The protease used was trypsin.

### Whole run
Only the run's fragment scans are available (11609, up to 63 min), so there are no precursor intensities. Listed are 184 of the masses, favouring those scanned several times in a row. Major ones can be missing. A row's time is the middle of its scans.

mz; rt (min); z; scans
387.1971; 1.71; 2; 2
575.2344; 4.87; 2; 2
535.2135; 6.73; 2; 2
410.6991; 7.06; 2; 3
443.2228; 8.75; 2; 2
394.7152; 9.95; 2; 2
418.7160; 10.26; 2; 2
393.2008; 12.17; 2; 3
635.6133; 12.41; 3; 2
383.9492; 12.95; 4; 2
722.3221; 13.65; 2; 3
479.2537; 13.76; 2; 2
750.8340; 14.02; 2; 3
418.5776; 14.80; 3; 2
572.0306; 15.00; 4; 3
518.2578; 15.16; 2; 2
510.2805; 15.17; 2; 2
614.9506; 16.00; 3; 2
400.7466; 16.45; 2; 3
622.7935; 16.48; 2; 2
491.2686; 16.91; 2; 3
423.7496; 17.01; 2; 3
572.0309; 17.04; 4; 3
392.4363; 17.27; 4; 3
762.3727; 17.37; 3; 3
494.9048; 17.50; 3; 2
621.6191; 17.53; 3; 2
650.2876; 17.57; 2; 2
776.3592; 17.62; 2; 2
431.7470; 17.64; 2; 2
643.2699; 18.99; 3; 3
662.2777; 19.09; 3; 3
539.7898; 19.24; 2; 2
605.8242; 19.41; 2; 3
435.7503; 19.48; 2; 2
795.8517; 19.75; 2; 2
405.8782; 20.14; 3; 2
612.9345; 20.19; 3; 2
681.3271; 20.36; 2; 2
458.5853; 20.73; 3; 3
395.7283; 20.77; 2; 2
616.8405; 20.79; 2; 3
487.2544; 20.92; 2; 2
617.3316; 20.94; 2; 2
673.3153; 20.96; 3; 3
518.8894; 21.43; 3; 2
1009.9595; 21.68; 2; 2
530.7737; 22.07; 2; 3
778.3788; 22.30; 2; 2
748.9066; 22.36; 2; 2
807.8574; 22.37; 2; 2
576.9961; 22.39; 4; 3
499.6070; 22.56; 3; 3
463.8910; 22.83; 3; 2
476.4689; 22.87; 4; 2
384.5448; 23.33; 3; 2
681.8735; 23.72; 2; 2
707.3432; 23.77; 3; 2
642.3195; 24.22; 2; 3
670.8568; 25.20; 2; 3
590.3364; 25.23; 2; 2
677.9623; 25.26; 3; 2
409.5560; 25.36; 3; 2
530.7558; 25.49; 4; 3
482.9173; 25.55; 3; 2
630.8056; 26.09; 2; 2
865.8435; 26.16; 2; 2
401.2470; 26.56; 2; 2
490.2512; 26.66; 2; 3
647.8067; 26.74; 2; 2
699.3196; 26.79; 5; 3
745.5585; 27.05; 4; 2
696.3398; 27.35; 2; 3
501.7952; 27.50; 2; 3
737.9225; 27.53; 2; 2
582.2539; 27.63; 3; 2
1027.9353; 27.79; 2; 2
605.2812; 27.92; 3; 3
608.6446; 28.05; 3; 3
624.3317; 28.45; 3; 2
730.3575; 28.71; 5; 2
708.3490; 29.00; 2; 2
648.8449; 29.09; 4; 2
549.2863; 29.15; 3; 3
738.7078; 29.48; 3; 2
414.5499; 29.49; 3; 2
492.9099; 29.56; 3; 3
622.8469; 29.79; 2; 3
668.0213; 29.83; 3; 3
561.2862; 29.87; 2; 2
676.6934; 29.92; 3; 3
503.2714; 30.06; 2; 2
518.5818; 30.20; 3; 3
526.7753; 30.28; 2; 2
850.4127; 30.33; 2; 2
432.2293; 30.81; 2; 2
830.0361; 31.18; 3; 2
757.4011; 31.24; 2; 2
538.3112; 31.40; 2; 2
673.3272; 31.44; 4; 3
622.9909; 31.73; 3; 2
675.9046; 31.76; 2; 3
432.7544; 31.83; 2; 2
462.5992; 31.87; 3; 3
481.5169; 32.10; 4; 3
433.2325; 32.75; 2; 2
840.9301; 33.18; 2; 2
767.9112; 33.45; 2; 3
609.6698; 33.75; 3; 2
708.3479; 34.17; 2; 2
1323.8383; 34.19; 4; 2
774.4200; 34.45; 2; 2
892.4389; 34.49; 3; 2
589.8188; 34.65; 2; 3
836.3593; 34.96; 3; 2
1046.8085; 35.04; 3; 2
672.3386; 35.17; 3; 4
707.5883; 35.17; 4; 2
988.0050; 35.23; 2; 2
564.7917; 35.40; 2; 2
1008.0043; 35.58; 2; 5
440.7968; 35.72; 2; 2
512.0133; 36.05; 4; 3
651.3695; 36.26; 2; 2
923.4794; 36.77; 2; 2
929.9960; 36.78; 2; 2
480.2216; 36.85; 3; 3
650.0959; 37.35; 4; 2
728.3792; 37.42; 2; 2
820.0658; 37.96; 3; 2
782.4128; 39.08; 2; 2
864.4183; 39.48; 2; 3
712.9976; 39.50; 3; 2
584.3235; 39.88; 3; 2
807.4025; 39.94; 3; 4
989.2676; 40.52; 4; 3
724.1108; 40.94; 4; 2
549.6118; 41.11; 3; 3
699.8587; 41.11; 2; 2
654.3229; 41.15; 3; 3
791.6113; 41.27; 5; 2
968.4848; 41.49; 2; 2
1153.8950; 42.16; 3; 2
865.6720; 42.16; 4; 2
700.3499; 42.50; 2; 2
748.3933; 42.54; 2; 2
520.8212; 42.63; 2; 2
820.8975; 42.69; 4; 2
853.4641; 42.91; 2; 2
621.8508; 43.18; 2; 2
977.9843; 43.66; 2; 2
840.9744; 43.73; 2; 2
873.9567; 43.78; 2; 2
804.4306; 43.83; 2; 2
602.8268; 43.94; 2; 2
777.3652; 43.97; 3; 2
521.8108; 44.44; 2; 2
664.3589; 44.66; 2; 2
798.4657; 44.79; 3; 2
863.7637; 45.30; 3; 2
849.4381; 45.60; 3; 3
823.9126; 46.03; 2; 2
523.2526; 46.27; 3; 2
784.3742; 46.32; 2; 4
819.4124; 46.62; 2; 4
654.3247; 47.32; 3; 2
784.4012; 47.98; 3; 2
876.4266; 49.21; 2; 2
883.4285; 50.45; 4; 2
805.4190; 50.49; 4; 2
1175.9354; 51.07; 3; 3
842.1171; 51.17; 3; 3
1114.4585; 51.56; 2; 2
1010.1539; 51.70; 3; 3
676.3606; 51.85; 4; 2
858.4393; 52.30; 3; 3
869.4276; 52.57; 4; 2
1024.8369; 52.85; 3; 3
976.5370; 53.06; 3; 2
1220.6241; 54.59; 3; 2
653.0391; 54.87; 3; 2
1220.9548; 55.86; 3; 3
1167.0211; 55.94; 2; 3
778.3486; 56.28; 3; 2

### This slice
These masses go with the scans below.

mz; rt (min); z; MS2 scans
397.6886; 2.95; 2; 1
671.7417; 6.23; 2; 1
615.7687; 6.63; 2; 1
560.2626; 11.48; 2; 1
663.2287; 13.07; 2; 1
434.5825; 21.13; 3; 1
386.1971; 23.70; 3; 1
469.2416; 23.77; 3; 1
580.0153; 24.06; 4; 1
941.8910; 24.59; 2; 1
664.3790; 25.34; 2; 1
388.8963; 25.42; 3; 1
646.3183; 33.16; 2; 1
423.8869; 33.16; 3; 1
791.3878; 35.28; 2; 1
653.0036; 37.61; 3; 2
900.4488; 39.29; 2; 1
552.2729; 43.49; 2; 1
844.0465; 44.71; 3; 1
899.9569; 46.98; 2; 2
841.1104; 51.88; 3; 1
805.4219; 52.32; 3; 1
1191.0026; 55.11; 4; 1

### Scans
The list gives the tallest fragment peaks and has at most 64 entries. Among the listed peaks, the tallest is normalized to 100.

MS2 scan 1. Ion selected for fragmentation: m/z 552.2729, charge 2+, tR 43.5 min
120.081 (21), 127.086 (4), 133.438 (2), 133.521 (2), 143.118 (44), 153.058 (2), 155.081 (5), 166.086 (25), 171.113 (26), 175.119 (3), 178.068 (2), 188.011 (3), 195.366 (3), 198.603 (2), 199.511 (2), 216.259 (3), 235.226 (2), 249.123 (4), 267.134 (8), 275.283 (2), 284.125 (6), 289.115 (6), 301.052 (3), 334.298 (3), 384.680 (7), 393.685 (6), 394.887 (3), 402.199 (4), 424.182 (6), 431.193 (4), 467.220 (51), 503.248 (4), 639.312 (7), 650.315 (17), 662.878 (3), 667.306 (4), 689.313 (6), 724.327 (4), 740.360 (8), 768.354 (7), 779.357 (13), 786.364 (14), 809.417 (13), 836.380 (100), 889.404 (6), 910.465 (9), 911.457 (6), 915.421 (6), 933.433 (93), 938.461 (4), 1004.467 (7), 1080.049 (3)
Best match: unidentified

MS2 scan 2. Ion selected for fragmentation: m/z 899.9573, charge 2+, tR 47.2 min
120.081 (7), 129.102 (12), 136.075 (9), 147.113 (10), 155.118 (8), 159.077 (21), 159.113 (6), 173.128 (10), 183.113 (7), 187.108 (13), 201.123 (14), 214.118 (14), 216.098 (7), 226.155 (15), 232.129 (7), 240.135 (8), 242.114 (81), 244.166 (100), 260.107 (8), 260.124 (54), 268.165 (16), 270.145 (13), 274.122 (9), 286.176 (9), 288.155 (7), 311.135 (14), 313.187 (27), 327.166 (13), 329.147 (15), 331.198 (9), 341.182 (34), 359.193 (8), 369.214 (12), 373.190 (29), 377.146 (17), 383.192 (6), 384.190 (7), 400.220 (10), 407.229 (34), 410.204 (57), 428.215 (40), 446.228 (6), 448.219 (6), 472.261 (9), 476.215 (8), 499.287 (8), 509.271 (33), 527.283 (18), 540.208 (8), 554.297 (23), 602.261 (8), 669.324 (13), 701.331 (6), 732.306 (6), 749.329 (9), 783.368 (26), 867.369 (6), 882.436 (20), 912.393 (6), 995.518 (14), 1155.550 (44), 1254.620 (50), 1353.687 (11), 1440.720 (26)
Best match: TGTVSVVC[+57.0215]LVNDFYPK
Probability correct: 0.99
Ions assigned:
ion	m/z
imm. F	120.081
y1-H2O	129.102
imm. Y	136.075
y1	147.113
b2	159.077
internal VS-CO	159.113
internal TV-CO	173.128
internal TV-H2O	183.113
internal VS	187.108
internal TV	201.123
internal VN	214.118
y2-H2O	226.155
a3	232.129
b3-H2O	242.114
y2	244.166
internal VC[+57.0215]	260.107
b3	260.124
internal VSV-H2O	268.165
internal TVS-H2O	270.145
internal C[+57.0215]L	274.122
internal VSV	286.176
internal TVS	288.155
internal VND	329.147
a4	331.198
b4-H2O	341.182
b4	359.193
internal VC[+57.0215]L	373.190
internal NDF	377.146
y3	407.229
b5-H2O	428.215
b5	446.228
internal VVC[+57.0215]L	472.261
internal VNDF	476.215
b6-H2O	527.283
internal NDFY	540.208
y4	554.297
y5	669.324
y6	783.368
y7	882.436
y8	995.518
y9	1155.550
y10	1254.620
y11	1353.687
y12	1440.720

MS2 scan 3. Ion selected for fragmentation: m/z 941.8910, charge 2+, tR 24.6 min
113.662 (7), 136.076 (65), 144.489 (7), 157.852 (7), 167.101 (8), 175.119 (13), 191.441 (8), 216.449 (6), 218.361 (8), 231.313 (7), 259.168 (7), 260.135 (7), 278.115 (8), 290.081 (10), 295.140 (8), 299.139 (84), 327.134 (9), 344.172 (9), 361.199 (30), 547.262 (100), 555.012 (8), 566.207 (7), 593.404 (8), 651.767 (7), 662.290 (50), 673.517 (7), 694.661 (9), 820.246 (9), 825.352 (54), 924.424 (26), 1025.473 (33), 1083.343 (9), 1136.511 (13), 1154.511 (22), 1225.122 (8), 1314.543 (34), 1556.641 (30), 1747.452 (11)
Best match: YYGGQC[+57.0215]ETVYN[+0.9840]GEWR
Probability correct: 0.99
Ions assigned:
ion	m/z
imm. Y	136.076
y1	175.119
internal YGG	278.115
internal C[+57.0215]E	290.081
a2	299.139
b2	327.134
y2-NH3	344.172
y2	361.199
y4	547.262
y5	662.290
y6	825.352
y7	924.424
y8	1025.473
y9-H2O	1136.511
y9	1154.511
y10	1314.543
y13	1556.641

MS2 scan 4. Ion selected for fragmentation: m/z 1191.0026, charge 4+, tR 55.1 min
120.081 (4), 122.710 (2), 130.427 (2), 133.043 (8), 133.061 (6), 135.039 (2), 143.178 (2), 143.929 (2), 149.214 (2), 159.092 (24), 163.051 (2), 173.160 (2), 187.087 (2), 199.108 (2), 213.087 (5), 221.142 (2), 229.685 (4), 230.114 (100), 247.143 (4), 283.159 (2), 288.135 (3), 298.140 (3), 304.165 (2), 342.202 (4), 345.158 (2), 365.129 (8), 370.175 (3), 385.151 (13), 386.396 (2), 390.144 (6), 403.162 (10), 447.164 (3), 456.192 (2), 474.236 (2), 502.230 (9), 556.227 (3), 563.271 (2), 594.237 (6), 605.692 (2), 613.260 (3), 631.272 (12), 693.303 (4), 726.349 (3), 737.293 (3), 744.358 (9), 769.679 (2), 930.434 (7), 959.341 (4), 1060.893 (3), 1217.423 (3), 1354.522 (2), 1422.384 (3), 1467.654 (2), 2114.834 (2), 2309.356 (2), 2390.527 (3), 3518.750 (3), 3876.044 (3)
Best match: DTWVELWPEAEEC[+57.0215]QDEENQKQC[+57.0215]EDLANFTENMVVFGC[+57.0215]PN
Probability correct: 0.90
Ions assigned:
ion	m/z
imm. F	120.081
imm. C(cam)	133.043
y1	133.061
imm. W	159.092
y2-NH3	213.087
y2	230.114
internal VF	247.143
internal TW	288.135
internal PEA	298.140
internal VFG	304.165
internal VEL	342.202
internal NMV	345.158
internal FGC[+57.0215]	365.129
b3-H2O	385.151
y3	390.144
b3	403.162
y4	447.164
a4	474.236
b4	502.230
internal PEAEE	556.227
y5	594.237
b5-H2O	613.260
b5	631.272
y6	693.303
b6-H2O	726.349
b6	744.358
b7	930.434
b12-H2O	1467.654

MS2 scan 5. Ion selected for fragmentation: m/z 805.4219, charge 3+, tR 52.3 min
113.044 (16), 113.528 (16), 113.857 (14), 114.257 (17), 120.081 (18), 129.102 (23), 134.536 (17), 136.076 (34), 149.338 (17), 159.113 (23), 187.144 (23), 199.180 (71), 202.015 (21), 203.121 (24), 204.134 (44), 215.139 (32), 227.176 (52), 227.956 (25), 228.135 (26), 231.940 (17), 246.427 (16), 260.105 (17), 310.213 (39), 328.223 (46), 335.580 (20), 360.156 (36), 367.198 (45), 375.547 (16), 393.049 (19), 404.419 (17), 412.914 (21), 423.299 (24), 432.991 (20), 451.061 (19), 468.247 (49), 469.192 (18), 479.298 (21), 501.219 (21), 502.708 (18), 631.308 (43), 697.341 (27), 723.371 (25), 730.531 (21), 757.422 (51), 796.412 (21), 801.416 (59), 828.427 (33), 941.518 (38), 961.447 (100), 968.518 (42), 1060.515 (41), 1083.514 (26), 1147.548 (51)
Best match: IITILEEEVQVSVC[+57.0215]GLYTYGK
Probability correct: 0.99
Ions assigned:
ion	m/z
y1-H2O	129.102
imm. Y	136.076
internal IT-CO	187.144
a2	199.180
y2	204.134
internal IT	215.139
b2	227.176
internal VQ	228.135
internal VC[+57.0215]	260.105
b3-H2O	310.213
b3	328.223
y3	367.198
b4-H2O	423.299
y4	468.247
internal LEEE	501.219
y5	631.308
y7	801.416
b8	941.518
y8	961.447
y9	1060.515
y10	1147.548

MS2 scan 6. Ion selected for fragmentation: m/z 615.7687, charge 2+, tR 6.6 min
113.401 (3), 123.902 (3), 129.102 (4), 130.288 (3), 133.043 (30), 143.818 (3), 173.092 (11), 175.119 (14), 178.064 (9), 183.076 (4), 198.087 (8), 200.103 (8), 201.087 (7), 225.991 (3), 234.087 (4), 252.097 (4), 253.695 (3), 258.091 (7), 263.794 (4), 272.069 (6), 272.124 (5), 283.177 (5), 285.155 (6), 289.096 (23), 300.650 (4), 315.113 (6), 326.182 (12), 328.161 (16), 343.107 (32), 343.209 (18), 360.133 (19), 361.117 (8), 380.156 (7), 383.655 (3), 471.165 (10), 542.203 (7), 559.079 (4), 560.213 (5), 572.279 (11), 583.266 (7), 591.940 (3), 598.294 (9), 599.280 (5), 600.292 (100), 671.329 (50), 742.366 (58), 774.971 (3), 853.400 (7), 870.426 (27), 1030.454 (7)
Best match: EAC[+57.0215]QAAPC[+57.0215]PAR
Probability correct: 0.99
Ions assigned:
ion	m/z
imm. C(cam)	133.043
a2	173.092
y1	175.119
b2-H2O	183.076
internal QA	200.103
b2	201.087
internal PC[+57.0215]	258.091
internal C[+57.0215]Q	289.096
y5²⁺	300.650
y3-NH3	326.182
b3-H2O	343.107
y3	343.209
internal AC[+57.0215]Q	360.133
b3	361.117
b4-H2O	471.165
b5-H2O	542.203
b5	560.213
y5-NH3	583.266
y5	600.292
y6	671.329
y7	742.366
y8-NH3	853.400
y8	870.426
y9	1030.454

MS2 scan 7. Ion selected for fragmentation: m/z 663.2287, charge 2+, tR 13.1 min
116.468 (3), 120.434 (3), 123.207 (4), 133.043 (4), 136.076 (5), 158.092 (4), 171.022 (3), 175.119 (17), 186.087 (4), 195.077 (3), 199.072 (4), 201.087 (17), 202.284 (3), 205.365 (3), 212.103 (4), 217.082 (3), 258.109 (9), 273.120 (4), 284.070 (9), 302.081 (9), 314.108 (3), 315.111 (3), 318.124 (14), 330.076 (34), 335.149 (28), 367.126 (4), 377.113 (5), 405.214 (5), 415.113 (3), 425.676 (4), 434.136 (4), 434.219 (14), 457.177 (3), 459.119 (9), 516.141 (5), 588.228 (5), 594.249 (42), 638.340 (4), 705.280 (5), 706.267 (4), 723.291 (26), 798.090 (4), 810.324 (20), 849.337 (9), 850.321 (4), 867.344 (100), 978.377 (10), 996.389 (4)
Best match: C[+39.9949]DAEGSEC[+57.0215]VC[+57.0215]R
Probability correct: 0.70
Ions assigned:
ion	m/z
imm. C(cam)	133.043
y1-NH3	158.092
y1	175.119
internal SE-H2O	199.072
internal AE	201.087
internal SE	217.082
internal AEG	258.109
a3	302.081
y2-NH3	318.124
b3	330.076
y2	335.149
internal SEC[+57.0215]	377.113
internal GSEC[+57.0215]	434.136
y3	434.219
b4	459.119
b5	516.141
y4	594.249
y5-H2O	705.280
y5-NH3	706.267
y5	723.291
y6	810.324
y7-H2O	849.337
y7-NH3	850.321
y7	867.344
y8-H2O	978.377
y8	996.389

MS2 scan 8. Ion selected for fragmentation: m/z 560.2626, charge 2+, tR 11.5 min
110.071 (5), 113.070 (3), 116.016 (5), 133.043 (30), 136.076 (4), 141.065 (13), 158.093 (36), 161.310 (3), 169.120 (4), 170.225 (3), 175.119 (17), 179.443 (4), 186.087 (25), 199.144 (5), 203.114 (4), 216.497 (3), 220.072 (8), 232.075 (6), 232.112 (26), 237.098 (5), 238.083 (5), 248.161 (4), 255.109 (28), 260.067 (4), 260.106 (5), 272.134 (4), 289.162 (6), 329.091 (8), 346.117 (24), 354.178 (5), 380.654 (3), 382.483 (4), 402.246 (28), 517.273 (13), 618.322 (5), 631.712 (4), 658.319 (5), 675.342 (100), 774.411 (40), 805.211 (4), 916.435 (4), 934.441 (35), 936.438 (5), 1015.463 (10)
Best match: NAC[+57.0215]VGTDLNR
Probability correct: 0.99
Ions assigned:
ion	m/z
imm. C(cam)	133.043
a2	158.093
y1	175.119
b2	186.087
internal AC[+57.0215]	232.075
internal C[+57.0215]V-CO	232.112
internal C[+57.0215]V	260.106
y2-NH3	272.134
y2	289.162
b3-NH3	329.091
b3	346.117
y3	402.246
y4	517.273
y5	618.322
y6-NH3	658.319
y6	675.342
y7	774.411
y8-H2O	916.435
y8	934.441

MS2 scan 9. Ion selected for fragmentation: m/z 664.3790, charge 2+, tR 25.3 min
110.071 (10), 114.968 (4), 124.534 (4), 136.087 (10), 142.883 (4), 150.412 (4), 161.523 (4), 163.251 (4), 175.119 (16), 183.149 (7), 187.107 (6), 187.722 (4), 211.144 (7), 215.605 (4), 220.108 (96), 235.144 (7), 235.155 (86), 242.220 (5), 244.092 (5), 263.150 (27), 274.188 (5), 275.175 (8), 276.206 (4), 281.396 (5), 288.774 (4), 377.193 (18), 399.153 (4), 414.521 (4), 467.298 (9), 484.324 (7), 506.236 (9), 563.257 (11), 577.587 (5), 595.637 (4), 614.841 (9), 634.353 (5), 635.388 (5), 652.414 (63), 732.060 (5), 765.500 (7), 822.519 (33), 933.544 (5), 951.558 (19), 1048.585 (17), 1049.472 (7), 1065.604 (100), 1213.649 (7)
Best match: [+26.0157]-VHNEGLPAPIVR
Probability correct: 0.85
Ions assigned:
ion	m/z
imm. H	110.071
y1	175.119
internal LP-CO	183.149
internal LP	211.144
a2	235.155
internal NE	244.092
b2	263.150
y2	274.188
b3	377.193
y4-NH3	467.298
y4	484.324
b4	506.236
b5	563.257
y6-NH3	635.388
y6	652.414
y7	765.500
y8	822.519
y9-H2O	933.544
y9	951.558
y10-NH3	1048.585
y10	1065.604

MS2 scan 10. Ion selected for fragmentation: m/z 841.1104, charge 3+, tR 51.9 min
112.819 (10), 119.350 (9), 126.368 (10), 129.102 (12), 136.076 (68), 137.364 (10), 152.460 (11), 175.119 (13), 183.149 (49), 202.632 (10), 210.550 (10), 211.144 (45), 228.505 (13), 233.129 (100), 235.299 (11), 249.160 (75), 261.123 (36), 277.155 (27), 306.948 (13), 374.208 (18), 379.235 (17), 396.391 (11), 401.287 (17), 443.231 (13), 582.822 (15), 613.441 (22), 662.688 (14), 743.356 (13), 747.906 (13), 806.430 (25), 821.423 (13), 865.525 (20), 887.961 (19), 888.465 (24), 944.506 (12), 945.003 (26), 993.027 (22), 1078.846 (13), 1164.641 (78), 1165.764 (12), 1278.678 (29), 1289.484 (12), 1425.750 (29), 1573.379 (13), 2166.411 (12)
Best match: YIPYPLYSVFNPSDHDLVLIR
Probability correct: 0.99
Ions assigned:
ion	m/z
imm. Y	136.076
y1	175.119
internal IP-CO	183.149
internal IP	211.144
internal PY-CO	233.129
a2	249.160
internal PY	261.123
b2	277.155
b3	374.208
y3	401.287
y10²⁺	582.822
y5	613.441
y14²⁺	806.430
y7	865.525
y15²⁺	887.961
y15²⁺ iso1	888.465
y16²⁺	944.506
y16²⁺ iso1	945.003
y17²⁺	993.027
y10	1164.641
y11	1278.678
y12	1425.750

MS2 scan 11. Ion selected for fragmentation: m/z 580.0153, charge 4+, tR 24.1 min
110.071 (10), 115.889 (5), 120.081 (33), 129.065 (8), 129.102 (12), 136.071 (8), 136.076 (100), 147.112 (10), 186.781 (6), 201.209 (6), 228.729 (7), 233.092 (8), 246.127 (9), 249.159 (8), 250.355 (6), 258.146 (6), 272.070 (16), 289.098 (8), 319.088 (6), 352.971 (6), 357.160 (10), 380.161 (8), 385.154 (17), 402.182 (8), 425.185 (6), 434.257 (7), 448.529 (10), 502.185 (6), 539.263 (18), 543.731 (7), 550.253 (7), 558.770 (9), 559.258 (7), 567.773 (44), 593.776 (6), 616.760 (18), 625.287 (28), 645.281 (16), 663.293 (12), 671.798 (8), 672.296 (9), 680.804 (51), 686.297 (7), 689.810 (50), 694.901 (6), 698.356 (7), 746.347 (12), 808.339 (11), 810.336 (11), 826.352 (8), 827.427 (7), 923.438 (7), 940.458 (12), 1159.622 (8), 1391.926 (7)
Best match: QC[+57.0215]IFNYLEN[+0.9840]GHNQHREEK
Probability correct: 0.99
Ions assigned:
ion	m/z
imm. H	110.071
imm. F	120.081
y1-H2O	129.102
imm. Y	136.076
y1	147.112
y2-H2O	258.146
b2-NH3	272.070
b2	289.098
b3-NH3	385.154
b3	402.182
internal FNY	425.185
y8²⁺	539.263
y9-H2O²⁺	558.770
y9-NH3²⁺	559.258
y9²⁺	567.773
y10²⁺	625.287
b5-H2O	645.281
b5	663.293
y11-H2O²⁺	680.804
y11²⁺	689.810
y5	698.356
y12²⁺	746.347
b6-H2O	808.339
b13²⁺	810.336
b6	826.352
y7-NH3	923.438
y7	940.458

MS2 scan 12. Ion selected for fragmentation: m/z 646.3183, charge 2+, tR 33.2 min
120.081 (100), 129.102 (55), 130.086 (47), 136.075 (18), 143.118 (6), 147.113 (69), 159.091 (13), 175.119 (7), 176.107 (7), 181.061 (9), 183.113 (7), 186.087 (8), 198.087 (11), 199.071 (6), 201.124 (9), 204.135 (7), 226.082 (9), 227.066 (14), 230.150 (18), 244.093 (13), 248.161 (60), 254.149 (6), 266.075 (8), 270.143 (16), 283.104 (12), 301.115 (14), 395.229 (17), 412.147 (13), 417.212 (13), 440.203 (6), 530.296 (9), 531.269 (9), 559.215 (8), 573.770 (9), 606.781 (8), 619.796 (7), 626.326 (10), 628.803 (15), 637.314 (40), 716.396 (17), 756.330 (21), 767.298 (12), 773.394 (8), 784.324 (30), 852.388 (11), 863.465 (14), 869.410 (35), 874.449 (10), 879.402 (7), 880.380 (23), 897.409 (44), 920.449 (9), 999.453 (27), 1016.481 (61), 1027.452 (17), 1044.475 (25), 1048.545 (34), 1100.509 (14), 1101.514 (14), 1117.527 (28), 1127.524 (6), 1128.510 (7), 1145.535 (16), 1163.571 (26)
Best match: no reliable match

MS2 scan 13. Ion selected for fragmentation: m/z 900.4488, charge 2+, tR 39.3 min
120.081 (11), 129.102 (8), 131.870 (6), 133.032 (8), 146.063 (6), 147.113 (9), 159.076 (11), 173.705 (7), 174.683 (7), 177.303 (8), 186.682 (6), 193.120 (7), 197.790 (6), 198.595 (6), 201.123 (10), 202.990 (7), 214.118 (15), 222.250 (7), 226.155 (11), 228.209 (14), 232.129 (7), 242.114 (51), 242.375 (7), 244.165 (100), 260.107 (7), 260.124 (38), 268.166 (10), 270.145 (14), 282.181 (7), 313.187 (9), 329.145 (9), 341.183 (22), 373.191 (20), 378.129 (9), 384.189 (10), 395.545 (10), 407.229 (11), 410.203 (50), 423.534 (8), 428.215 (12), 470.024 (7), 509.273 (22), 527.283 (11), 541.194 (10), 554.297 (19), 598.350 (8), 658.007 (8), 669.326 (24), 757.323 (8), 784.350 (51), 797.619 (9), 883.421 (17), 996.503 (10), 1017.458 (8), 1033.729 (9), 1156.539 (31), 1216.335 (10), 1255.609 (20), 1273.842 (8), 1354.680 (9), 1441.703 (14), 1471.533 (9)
Against scan 2, the neutral mass is about 0.98 Da heavier. Shared peaks include scan 2's b2, b3, y1, y2, y3, y4 and y5. Shifted by that mass: scan 2's y6 to 784.350, y7 to 883.421, y8 to 996.503, y9 to 1156.539, y10 to 1255.609.
Best match: TGTVSVVC[+57.0215]LVN[+0.9840]DFYPK
Probability correct: 0.99
Ions assigned:
ion	m/z
imm. F	120.081
y1-H2O	129.102
y1	147.113
b2	159.076
internal TV	201.123
y2-H2O	226.155
a3	232.129
b3-H2O	242.114
y2	244.165
internal VC[+57.0215]	260.107
b3	260.124
b4-H2O	341.183
internal VC[+57.0215]L	373.191
internal N[+0.9840]DF	378.129
y3	407.229
b5-H2O	428.215
b6-H2O	527.283
internal N[+0.9840]DFY	541.194
y4	554.297
y5	669.326
y6	784.350
y7	883.421
y8	996.503
y9	1156.539
y10	1255.609
y11	1354.680
y12	1441.703

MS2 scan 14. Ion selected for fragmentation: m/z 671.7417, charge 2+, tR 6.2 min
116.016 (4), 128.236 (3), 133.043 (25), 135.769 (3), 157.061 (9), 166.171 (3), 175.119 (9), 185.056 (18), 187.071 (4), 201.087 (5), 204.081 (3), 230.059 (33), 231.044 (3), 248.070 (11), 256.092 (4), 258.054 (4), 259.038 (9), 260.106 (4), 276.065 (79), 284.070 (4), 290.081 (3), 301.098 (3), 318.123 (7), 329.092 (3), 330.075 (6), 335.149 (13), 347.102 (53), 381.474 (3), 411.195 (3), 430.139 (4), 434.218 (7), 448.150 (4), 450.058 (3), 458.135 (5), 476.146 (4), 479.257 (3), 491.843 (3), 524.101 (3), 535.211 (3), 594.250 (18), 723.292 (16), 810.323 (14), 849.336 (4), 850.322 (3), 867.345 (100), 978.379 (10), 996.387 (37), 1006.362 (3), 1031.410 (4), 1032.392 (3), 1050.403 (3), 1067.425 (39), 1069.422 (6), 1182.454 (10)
Best match: C[+57.0215]DAEGSEC[+57.0215]VC[+57.0215]R
Probability correct: 0.99
Ions assigned:
ion	m/z
a1	133.043
y1	175.119
internal DA	187.071
internal AE	201.087
a2	248.070
b2-H2O	258.054
internal C[+57.0215]V	260.106
b2	276.065
internal EC[+57.0215]	290.081
y2-NH3	318.123
b3-H2O	329.092
y2	335.149
b3	347.102
y3	434.218
a4	448.150
b4-H2O	458.135
b4	476.146
y4	594.250
y5	723.292
y6	810.323
y7-H2O	849.336
y7-NH3	850.322
y7	867.345
y8-H2O	978.379
y8	996.387
y9-NH3	1050.403
y9	1067.425
y10	1182.454

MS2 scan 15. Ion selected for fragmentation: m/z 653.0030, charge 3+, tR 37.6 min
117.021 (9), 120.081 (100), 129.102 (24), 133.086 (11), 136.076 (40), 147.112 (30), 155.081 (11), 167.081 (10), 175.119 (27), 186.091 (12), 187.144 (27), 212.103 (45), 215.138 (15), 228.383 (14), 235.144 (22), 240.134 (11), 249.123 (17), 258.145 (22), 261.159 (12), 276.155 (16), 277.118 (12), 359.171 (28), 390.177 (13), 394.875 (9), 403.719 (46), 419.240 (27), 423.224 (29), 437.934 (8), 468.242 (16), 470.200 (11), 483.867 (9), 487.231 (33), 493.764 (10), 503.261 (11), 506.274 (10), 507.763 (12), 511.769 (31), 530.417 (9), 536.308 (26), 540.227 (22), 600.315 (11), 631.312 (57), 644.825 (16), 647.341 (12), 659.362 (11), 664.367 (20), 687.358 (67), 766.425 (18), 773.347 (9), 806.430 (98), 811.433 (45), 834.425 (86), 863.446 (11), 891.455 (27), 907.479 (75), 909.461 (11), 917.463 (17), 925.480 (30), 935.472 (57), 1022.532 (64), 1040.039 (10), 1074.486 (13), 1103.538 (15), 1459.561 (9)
Best match: YVRPGGGFTPNFQLFEK
Probability correct: 0.99
Ions assigned:
ion	m/z
imm. F	120.081
y1-H2O	129.102
imm. Y	136.076
y1	147.112
internal PG	155.081
internal PN	212.103
a2	235.144
internal FT	249.123
y2-H2O	258.145
internal LF	261.159
y2	276.155
internal FE	277.118
internal PNF	359.171
internal NFQ	390.177
b3	419.240
y3	423.224
b9²⁺	468.242
internal PNFQ	487.231
y8-NH3²⁺	503.261
b10-H2O²⁺	507.763
y8²⁺	511.769
y4	536.308
internal PNFQL	600.315
y5-NH3	647.341
a7	659.362
y5	664.367
b7	687.358
a8	806.430
y6	811.433
b8	834.425
a9	907.479
b9-H2O	917.463
y7	925.480
b9	935.472
y8	1022.532

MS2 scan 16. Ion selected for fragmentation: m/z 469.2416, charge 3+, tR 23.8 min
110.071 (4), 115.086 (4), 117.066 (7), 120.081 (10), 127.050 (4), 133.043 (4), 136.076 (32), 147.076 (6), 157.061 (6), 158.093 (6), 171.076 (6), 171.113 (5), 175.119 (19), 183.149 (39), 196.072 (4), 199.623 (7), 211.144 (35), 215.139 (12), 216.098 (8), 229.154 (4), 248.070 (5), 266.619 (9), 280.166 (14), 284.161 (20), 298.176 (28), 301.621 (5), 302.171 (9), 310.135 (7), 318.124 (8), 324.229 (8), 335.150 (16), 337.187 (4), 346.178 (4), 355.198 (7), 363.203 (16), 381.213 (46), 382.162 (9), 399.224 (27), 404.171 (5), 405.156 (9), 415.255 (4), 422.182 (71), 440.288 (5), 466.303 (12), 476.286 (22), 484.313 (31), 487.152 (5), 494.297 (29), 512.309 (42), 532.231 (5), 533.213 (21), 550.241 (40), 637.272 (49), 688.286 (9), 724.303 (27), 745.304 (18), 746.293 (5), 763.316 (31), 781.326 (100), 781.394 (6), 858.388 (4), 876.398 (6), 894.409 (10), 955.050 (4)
Best match: PLSTLIGSSQSC[+57.0215]R
Probability correct: 0.99
Ions assigned:
ion	m/z
imm. C(cam)	133.043
y1-NH3	158.093
internal IG	171.113
y1	175.119
a2	183.149
b2	211.144
internal TL	215.139
internal SQ	216.098
internal SC[+57.0215]	248.070
y4-H2O²⁺	266.619
b3-H2O	280.166
internal LST-H2O	284.161
b3	298.176
internal LST	302.171
y5-H2O²⁺	310.135
y2-NH3	318.124
y2	335.150
b4-H2O	381.213
y7-H2O²⁺	382.162
b4	399.224
y3-H2O	404.171
y3-NH3	405.156
internal LSTL	415.255
y3	422.182
a5	484.313
b5-H2O	494.297
b5	512.309
y4-H2O	532.231
y4-NH3	533.213
y4	550.241
y5	637.272
y6	724.303
y7-H2O	763.316
y7	781.326
y8-H2O	876.398
y8	894.409

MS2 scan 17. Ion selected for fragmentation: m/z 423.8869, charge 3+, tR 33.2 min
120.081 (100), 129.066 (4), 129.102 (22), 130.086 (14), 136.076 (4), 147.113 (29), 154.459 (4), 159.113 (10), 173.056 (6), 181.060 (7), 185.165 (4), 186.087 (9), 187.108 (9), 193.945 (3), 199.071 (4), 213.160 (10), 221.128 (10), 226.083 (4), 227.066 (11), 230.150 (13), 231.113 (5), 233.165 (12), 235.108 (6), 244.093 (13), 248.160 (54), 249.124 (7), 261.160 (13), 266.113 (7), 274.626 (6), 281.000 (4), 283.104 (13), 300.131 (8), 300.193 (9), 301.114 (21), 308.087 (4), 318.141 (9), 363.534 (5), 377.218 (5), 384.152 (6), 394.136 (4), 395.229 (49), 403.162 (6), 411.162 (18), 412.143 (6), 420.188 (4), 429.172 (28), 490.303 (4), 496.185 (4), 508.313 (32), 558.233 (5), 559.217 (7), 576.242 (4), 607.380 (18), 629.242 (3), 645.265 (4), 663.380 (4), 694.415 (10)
Best match: QDGQFSVLFTK
Probability correct: 0.99
Ions assigned:
ion	m/z
imm. F	120.081
y1-H2O	129.102
y1-NH3	130.086
y1	147.113
internal SV-CO	159.113
internal DG	173.056
internal VL-CO	185.165
internal GQ	186.087
internal SV	187.108
internal VL	213.160
internal FT-CO	221.128
b2-H2O	226.083
b2-NH3	227.066
y2-H2O	230.150
internal FT-H2O	231.113
internal LF-CO	233.165
internal FS	235.108
b2	244.093
y2	248.160
internal FT	249.124
internal LF	261.160
b3-H2O	283.104
internal SVL	300.193
b3	301.114
y3-H2O	377.218
y3	395.229
b4-H2O	411.162
b4-NH3	412.143
internal GQFS	420.188
b4	429.172
y4-H2O	490.303
y4	508.313
b5-H2O	558.233
b5-NH3	559.217
b5	576.242
y5	607.380
b6-H2O	645.265
y6	694.415

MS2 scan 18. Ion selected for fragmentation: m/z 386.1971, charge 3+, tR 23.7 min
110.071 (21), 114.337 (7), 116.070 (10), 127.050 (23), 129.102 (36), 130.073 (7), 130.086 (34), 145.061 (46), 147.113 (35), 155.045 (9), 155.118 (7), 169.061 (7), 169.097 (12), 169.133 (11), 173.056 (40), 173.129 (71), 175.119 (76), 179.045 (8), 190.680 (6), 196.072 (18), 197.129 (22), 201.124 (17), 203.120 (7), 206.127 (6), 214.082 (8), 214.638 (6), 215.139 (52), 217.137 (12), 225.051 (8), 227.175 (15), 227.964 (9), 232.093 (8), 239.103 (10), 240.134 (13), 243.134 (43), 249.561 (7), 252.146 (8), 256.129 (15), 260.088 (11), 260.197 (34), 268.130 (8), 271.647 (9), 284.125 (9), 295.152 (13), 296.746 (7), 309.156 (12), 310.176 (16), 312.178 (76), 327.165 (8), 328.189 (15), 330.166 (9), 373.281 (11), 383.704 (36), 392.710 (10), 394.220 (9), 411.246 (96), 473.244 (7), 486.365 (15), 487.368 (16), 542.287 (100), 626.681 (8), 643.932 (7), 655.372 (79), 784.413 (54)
Best match: DGSLELMVHR
Probability correct: 0.99
Ions assigned:
ion	m/z
imm. H	110.071
a2	145.061
b2-H2O	155.045
b2	173.056
internal SL-CO	173.129
y1	175.119
internal SL	201.124
y3²⁺	206.127
internal LE-CO	215.139
a3	232.093
internal LE	243.134
b3	260.088
y4²⁺	271.647
y2-NH3	295.152
y2	312.178
y5²⁺	328.189
internal SLE	330.166
y6-H2O²⁺	383.704
y6²⁺	392.710
y3-NH3	394.220
y3	411.246
internal ELMV	473.244
y4	542.287
y5	655.372
y6	784.413

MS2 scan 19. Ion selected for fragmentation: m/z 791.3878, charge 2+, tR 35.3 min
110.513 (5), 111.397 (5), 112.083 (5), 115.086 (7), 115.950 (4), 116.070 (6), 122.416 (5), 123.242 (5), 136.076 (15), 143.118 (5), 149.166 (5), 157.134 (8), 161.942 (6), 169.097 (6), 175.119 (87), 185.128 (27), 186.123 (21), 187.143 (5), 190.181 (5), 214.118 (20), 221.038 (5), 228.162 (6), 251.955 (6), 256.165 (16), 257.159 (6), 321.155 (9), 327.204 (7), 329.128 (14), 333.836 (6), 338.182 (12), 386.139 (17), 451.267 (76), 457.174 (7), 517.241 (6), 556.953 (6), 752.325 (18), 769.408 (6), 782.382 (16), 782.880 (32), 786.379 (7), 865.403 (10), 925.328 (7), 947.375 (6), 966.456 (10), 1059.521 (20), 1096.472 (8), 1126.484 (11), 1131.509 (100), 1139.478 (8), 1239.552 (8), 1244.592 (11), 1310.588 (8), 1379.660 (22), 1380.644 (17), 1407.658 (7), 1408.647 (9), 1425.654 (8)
Best match: LAAAVSNFGYDLYR + a sodium ion in place of a proton (+21.982 Da) (site open)
Probability correct: 0.40
Ions assigned:
ion	m/z
imm. Y	136.076
a2	157.134
y1	175.119
b2	185.128
internal AAA	214.118
b3	256.165
y2-NH3	321.155
b4	327.204
y2	338.182
y3	451.267
parent-H2O²⁺	782.382
parent-NH3²⁺	782.880
b11	1131.509
y9-NH3	1139.478
b12	1244.592
a13	1379.660
b13	1407.658

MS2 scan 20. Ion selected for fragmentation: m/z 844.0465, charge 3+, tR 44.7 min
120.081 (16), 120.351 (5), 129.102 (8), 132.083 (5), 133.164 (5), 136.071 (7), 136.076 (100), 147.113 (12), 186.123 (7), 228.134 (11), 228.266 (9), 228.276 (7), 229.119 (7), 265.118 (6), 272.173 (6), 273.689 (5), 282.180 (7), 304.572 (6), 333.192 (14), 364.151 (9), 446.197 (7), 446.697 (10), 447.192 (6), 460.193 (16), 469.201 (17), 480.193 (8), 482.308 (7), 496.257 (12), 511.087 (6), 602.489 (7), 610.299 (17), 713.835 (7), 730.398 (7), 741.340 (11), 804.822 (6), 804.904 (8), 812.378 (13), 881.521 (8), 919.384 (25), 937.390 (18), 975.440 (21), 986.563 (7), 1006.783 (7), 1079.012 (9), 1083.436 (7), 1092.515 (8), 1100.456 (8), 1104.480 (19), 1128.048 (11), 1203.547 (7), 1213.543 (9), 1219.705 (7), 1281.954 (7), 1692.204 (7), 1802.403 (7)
Best match: YPTDTGSNTYLNVEYAMNYWK
Probability correct: 0.99
Ions assigned:
ion	m/z
y1-H2O	129.102
imm. Y	136.076
y1	147.113
internal LN	228.134
internal VE	229.119
internal TY	265.118
y2	333.192
internal EYA	364.151
internal YAMN	480.193
y3	496.257
y4	610.299
y5	741.340
y6	812.378
b9-H2O	919.384
b9	937.390
y7	975.440
b10-NH3	1083.436
b10	1100.456
y8	1104.480
y9	1203.547
b11	1213.543

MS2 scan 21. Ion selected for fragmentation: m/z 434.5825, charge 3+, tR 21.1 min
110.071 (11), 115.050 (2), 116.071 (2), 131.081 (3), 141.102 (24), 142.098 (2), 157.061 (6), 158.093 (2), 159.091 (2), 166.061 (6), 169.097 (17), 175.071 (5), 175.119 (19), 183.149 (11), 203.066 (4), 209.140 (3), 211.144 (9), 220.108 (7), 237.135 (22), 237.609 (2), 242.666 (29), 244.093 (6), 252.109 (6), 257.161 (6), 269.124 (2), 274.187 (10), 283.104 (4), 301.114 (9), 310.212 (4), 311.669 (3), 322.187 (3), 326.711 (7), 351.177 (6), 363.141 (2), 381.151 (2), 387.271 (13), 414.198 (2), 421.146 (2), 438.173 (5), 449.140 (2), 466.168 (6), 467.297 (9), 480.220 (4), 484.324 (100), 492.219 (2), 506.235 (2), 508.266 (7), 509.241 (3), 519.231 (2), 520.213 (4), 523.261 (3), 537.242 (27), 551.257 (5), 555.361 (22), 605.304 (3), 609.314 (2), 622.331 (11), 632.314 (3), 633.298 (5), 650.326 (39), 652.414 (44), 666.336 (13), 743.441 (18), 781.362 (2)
Relative to scan 9, the neutral mass is about 26.02 Da lighter. Shared peaks include scan 9's y1, y2, y4 and y6. Moved by the same mass: that scan's b2 to 237.135, b3 to 351.177, b4 to 480.220, b5 to 537.242.
Best match: VHNEGLPAPIVR
Probability correct: 0.99
Ions assigned:
ion	m/z
imm. H	110.071
internal PA-CO	141.102
y1-NH3	158.093
internal PA	169.097
y1	175.119
internal LP-CO	183.149
a2	209.140
internal LP	211.144
b2	237.135
y4²⁺	242.666
internal NE	244.093
internal HN	252.109
y2-NH3	257.161
b5²⁺	269.124
y2	274.187
internal NEG-H2O	283.104
internal NEG	301.114
internal PIV	310.212
y6²⁺	326.711
b3	351.177
internal HNE-H2O	363.141
internal HNE	381.151
y3	387.271
internal NEGL	414.198
internal HNEG	438.173
y4-NH3	467.297
b4	480.220
y4	484.324
b5-H2O	519.231
b5-NH3	520.213
b5	537.242
y5	555.361
a6	622.331
b6-H2O	632.314
b6-NH3	633.298
b6	650.326
y6	652.414
Looks chimeric with: SDGTWFR [z=2] - b2 203.066, y2 322.187, y3 508.266, y4 609.314, y5 666.336, y6 781.362

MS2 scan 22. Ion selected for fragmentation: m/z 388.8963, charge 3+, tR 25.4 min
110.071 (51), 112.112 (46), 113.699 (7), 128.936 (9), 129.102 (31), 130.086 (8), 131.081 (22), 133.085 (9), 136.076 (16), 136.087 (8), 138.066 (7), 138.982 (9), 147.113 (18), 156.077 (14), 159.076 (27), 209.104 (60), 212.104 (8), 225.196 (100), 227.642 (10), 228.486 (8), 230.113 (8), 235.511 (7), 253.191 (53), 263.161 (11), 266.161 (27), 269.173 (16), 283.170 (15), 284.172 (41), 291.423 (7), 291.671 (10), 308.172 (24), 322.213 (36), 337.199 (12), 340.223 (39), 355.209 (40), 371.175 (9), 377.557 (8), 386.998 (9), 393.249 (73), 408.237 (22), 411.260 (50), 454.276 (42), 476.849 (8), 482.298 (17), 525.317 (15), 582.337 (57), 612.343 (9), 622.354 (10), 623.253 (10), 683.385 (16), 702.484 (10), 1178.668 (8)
Best match: [+26.0157]-LLSAATGAVAHK
Probability correct: 0.90
Ions assigned:
ion	m/z
imm. H	110.071
a1	112.112
y1-H2O	129.102
y1-NH3	130.086
internal SA-CO	131.081
y1	147.113
internal SA	159.076
internal AH	209.104
internal SAA-H2O	212.104
a2	225.196
y4²⁺	227.642
internal SAA	230.113
b2	253.191
y5²⁺	263.161
y2-H2O	266.161
y2	284.172
y6²⁺	291.671
internal VAH	308.172
b3-H2O	322.213
y3-H2O	337.199
b3	340.223
y3	355.209
b4-H2O	393.249
b4	411.260
y4	454.276
b5	482.298
y5	525.317
y6	582.337
b7-H2O	622.354
y7	683.385

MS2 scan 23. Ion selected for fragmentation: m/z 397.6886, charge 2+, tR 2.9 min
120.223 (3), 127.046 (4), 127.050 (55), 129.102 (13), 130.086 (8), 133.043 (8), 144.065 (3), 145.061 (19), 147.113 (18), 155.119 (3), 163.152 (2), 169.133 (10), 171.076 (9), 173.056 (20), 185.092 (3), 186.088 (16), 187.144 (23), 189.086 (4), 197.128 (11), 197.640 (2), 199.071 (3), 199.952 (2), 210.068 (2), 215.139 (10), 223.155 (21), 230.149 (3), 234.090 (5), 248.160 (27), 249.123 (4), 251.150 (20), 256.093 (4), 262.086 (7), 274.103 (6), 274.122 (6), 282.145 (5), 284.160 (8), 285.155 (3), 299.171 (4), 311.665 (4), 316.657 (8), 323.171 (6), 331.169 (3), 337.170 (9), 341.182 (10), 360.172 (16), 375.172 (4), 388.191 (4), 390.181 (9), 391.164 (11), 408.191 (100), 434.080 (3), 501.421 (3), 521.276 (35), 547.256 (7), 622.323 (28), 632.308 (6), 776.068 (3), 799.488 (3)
Best match: GDTIC[+57.0215]TK
Probability correct: 0.99
Ions assigned:
ion	m/z
y1-H2O	129.102
y1-NH3	130.086
imm. C(cam)	133.043
a2	145.061
y1	147.113
b2	173.056
internal TI-CO	187.144
internal TI-H2O	197.128
internal TI	215.139
y2-H2O	230.149
internal C[+57.0215]T-CO	234.090
y2	248.160
b3-H2O	256.093
internal C[+57.0215]T	262.086
b3	274.103
internal IC[+57.0215]	274.122
y5²⁺	311.665
y6-H2O²⁺	360.172
internal TIC[+57.0215]	375.172
y3-H2O	390.181
y3-NH3	391.164
y3	408.191
y4	521.276
y5	622.323

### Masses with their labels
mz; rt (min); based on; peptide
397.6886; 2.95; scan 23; GDTIC[+57.0215]TK
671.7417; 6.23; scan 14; C[+57.0215]DAEGSEC[+57.0215]VC[+57.0215]R
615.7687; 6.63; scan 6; EAC[+57.0215]QAAPC[+57.0215]PAR
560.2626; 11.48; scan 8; NAC[+57.0215]VGTDLNR
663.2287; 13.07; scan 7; C[+39.9949]DAEGSEC[+57.0215]VC[+57.0215]R (uncertain)
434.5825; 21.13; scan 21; VHNEGLPAPIVR
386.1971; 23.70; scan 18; DGSLELMVHR
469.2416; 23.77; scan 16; PLSTLIGSSQSC[+57.0215]R
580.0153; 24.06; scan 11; QC[+57.0215]IFNYLEN[+0.9840]GHNQHREEK
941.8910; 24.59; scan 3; YYGGQC[+57.0215]ETVYN[+0.9840]GEWR
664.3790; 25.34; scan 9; [+26.0157]-VHNEGLPAPIVR
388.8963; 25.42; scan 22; [+26.0157]-LLSAATGAVAHK
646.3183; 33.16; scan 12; unlabelled
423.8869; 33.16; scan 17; QDGQFSVLFTK
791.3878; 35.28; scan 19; LAAAVSNFGYDLYR + a sodium ion in place of a proton (+21.982 Da) (site open) (only a guess)
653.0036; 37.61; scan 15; YVRPGGGFTPNFQLFEK
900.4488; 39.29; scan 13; TGTVSVVC[+57.0215]LVN[+0.9840]DFYPK
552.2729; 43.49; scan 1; unlabelled
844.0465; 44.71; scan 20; YPTDTGSNTYLNVEYAMNYWK
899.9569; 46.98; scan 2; TGTVSVVC[+57.0215]LVNDFYPK
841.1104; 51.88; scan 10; YIPYPLYSVFNPSDHDLVLIR
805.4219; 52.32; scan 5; IITILEEEVQVSVC[+57.0215]GLYTYGK
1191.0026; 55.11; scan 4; DTWVELWPEAEEC[+57.0215]QDEENQKQC[+57.0215]EDLANFTENMVVFGC[+57.0215]PN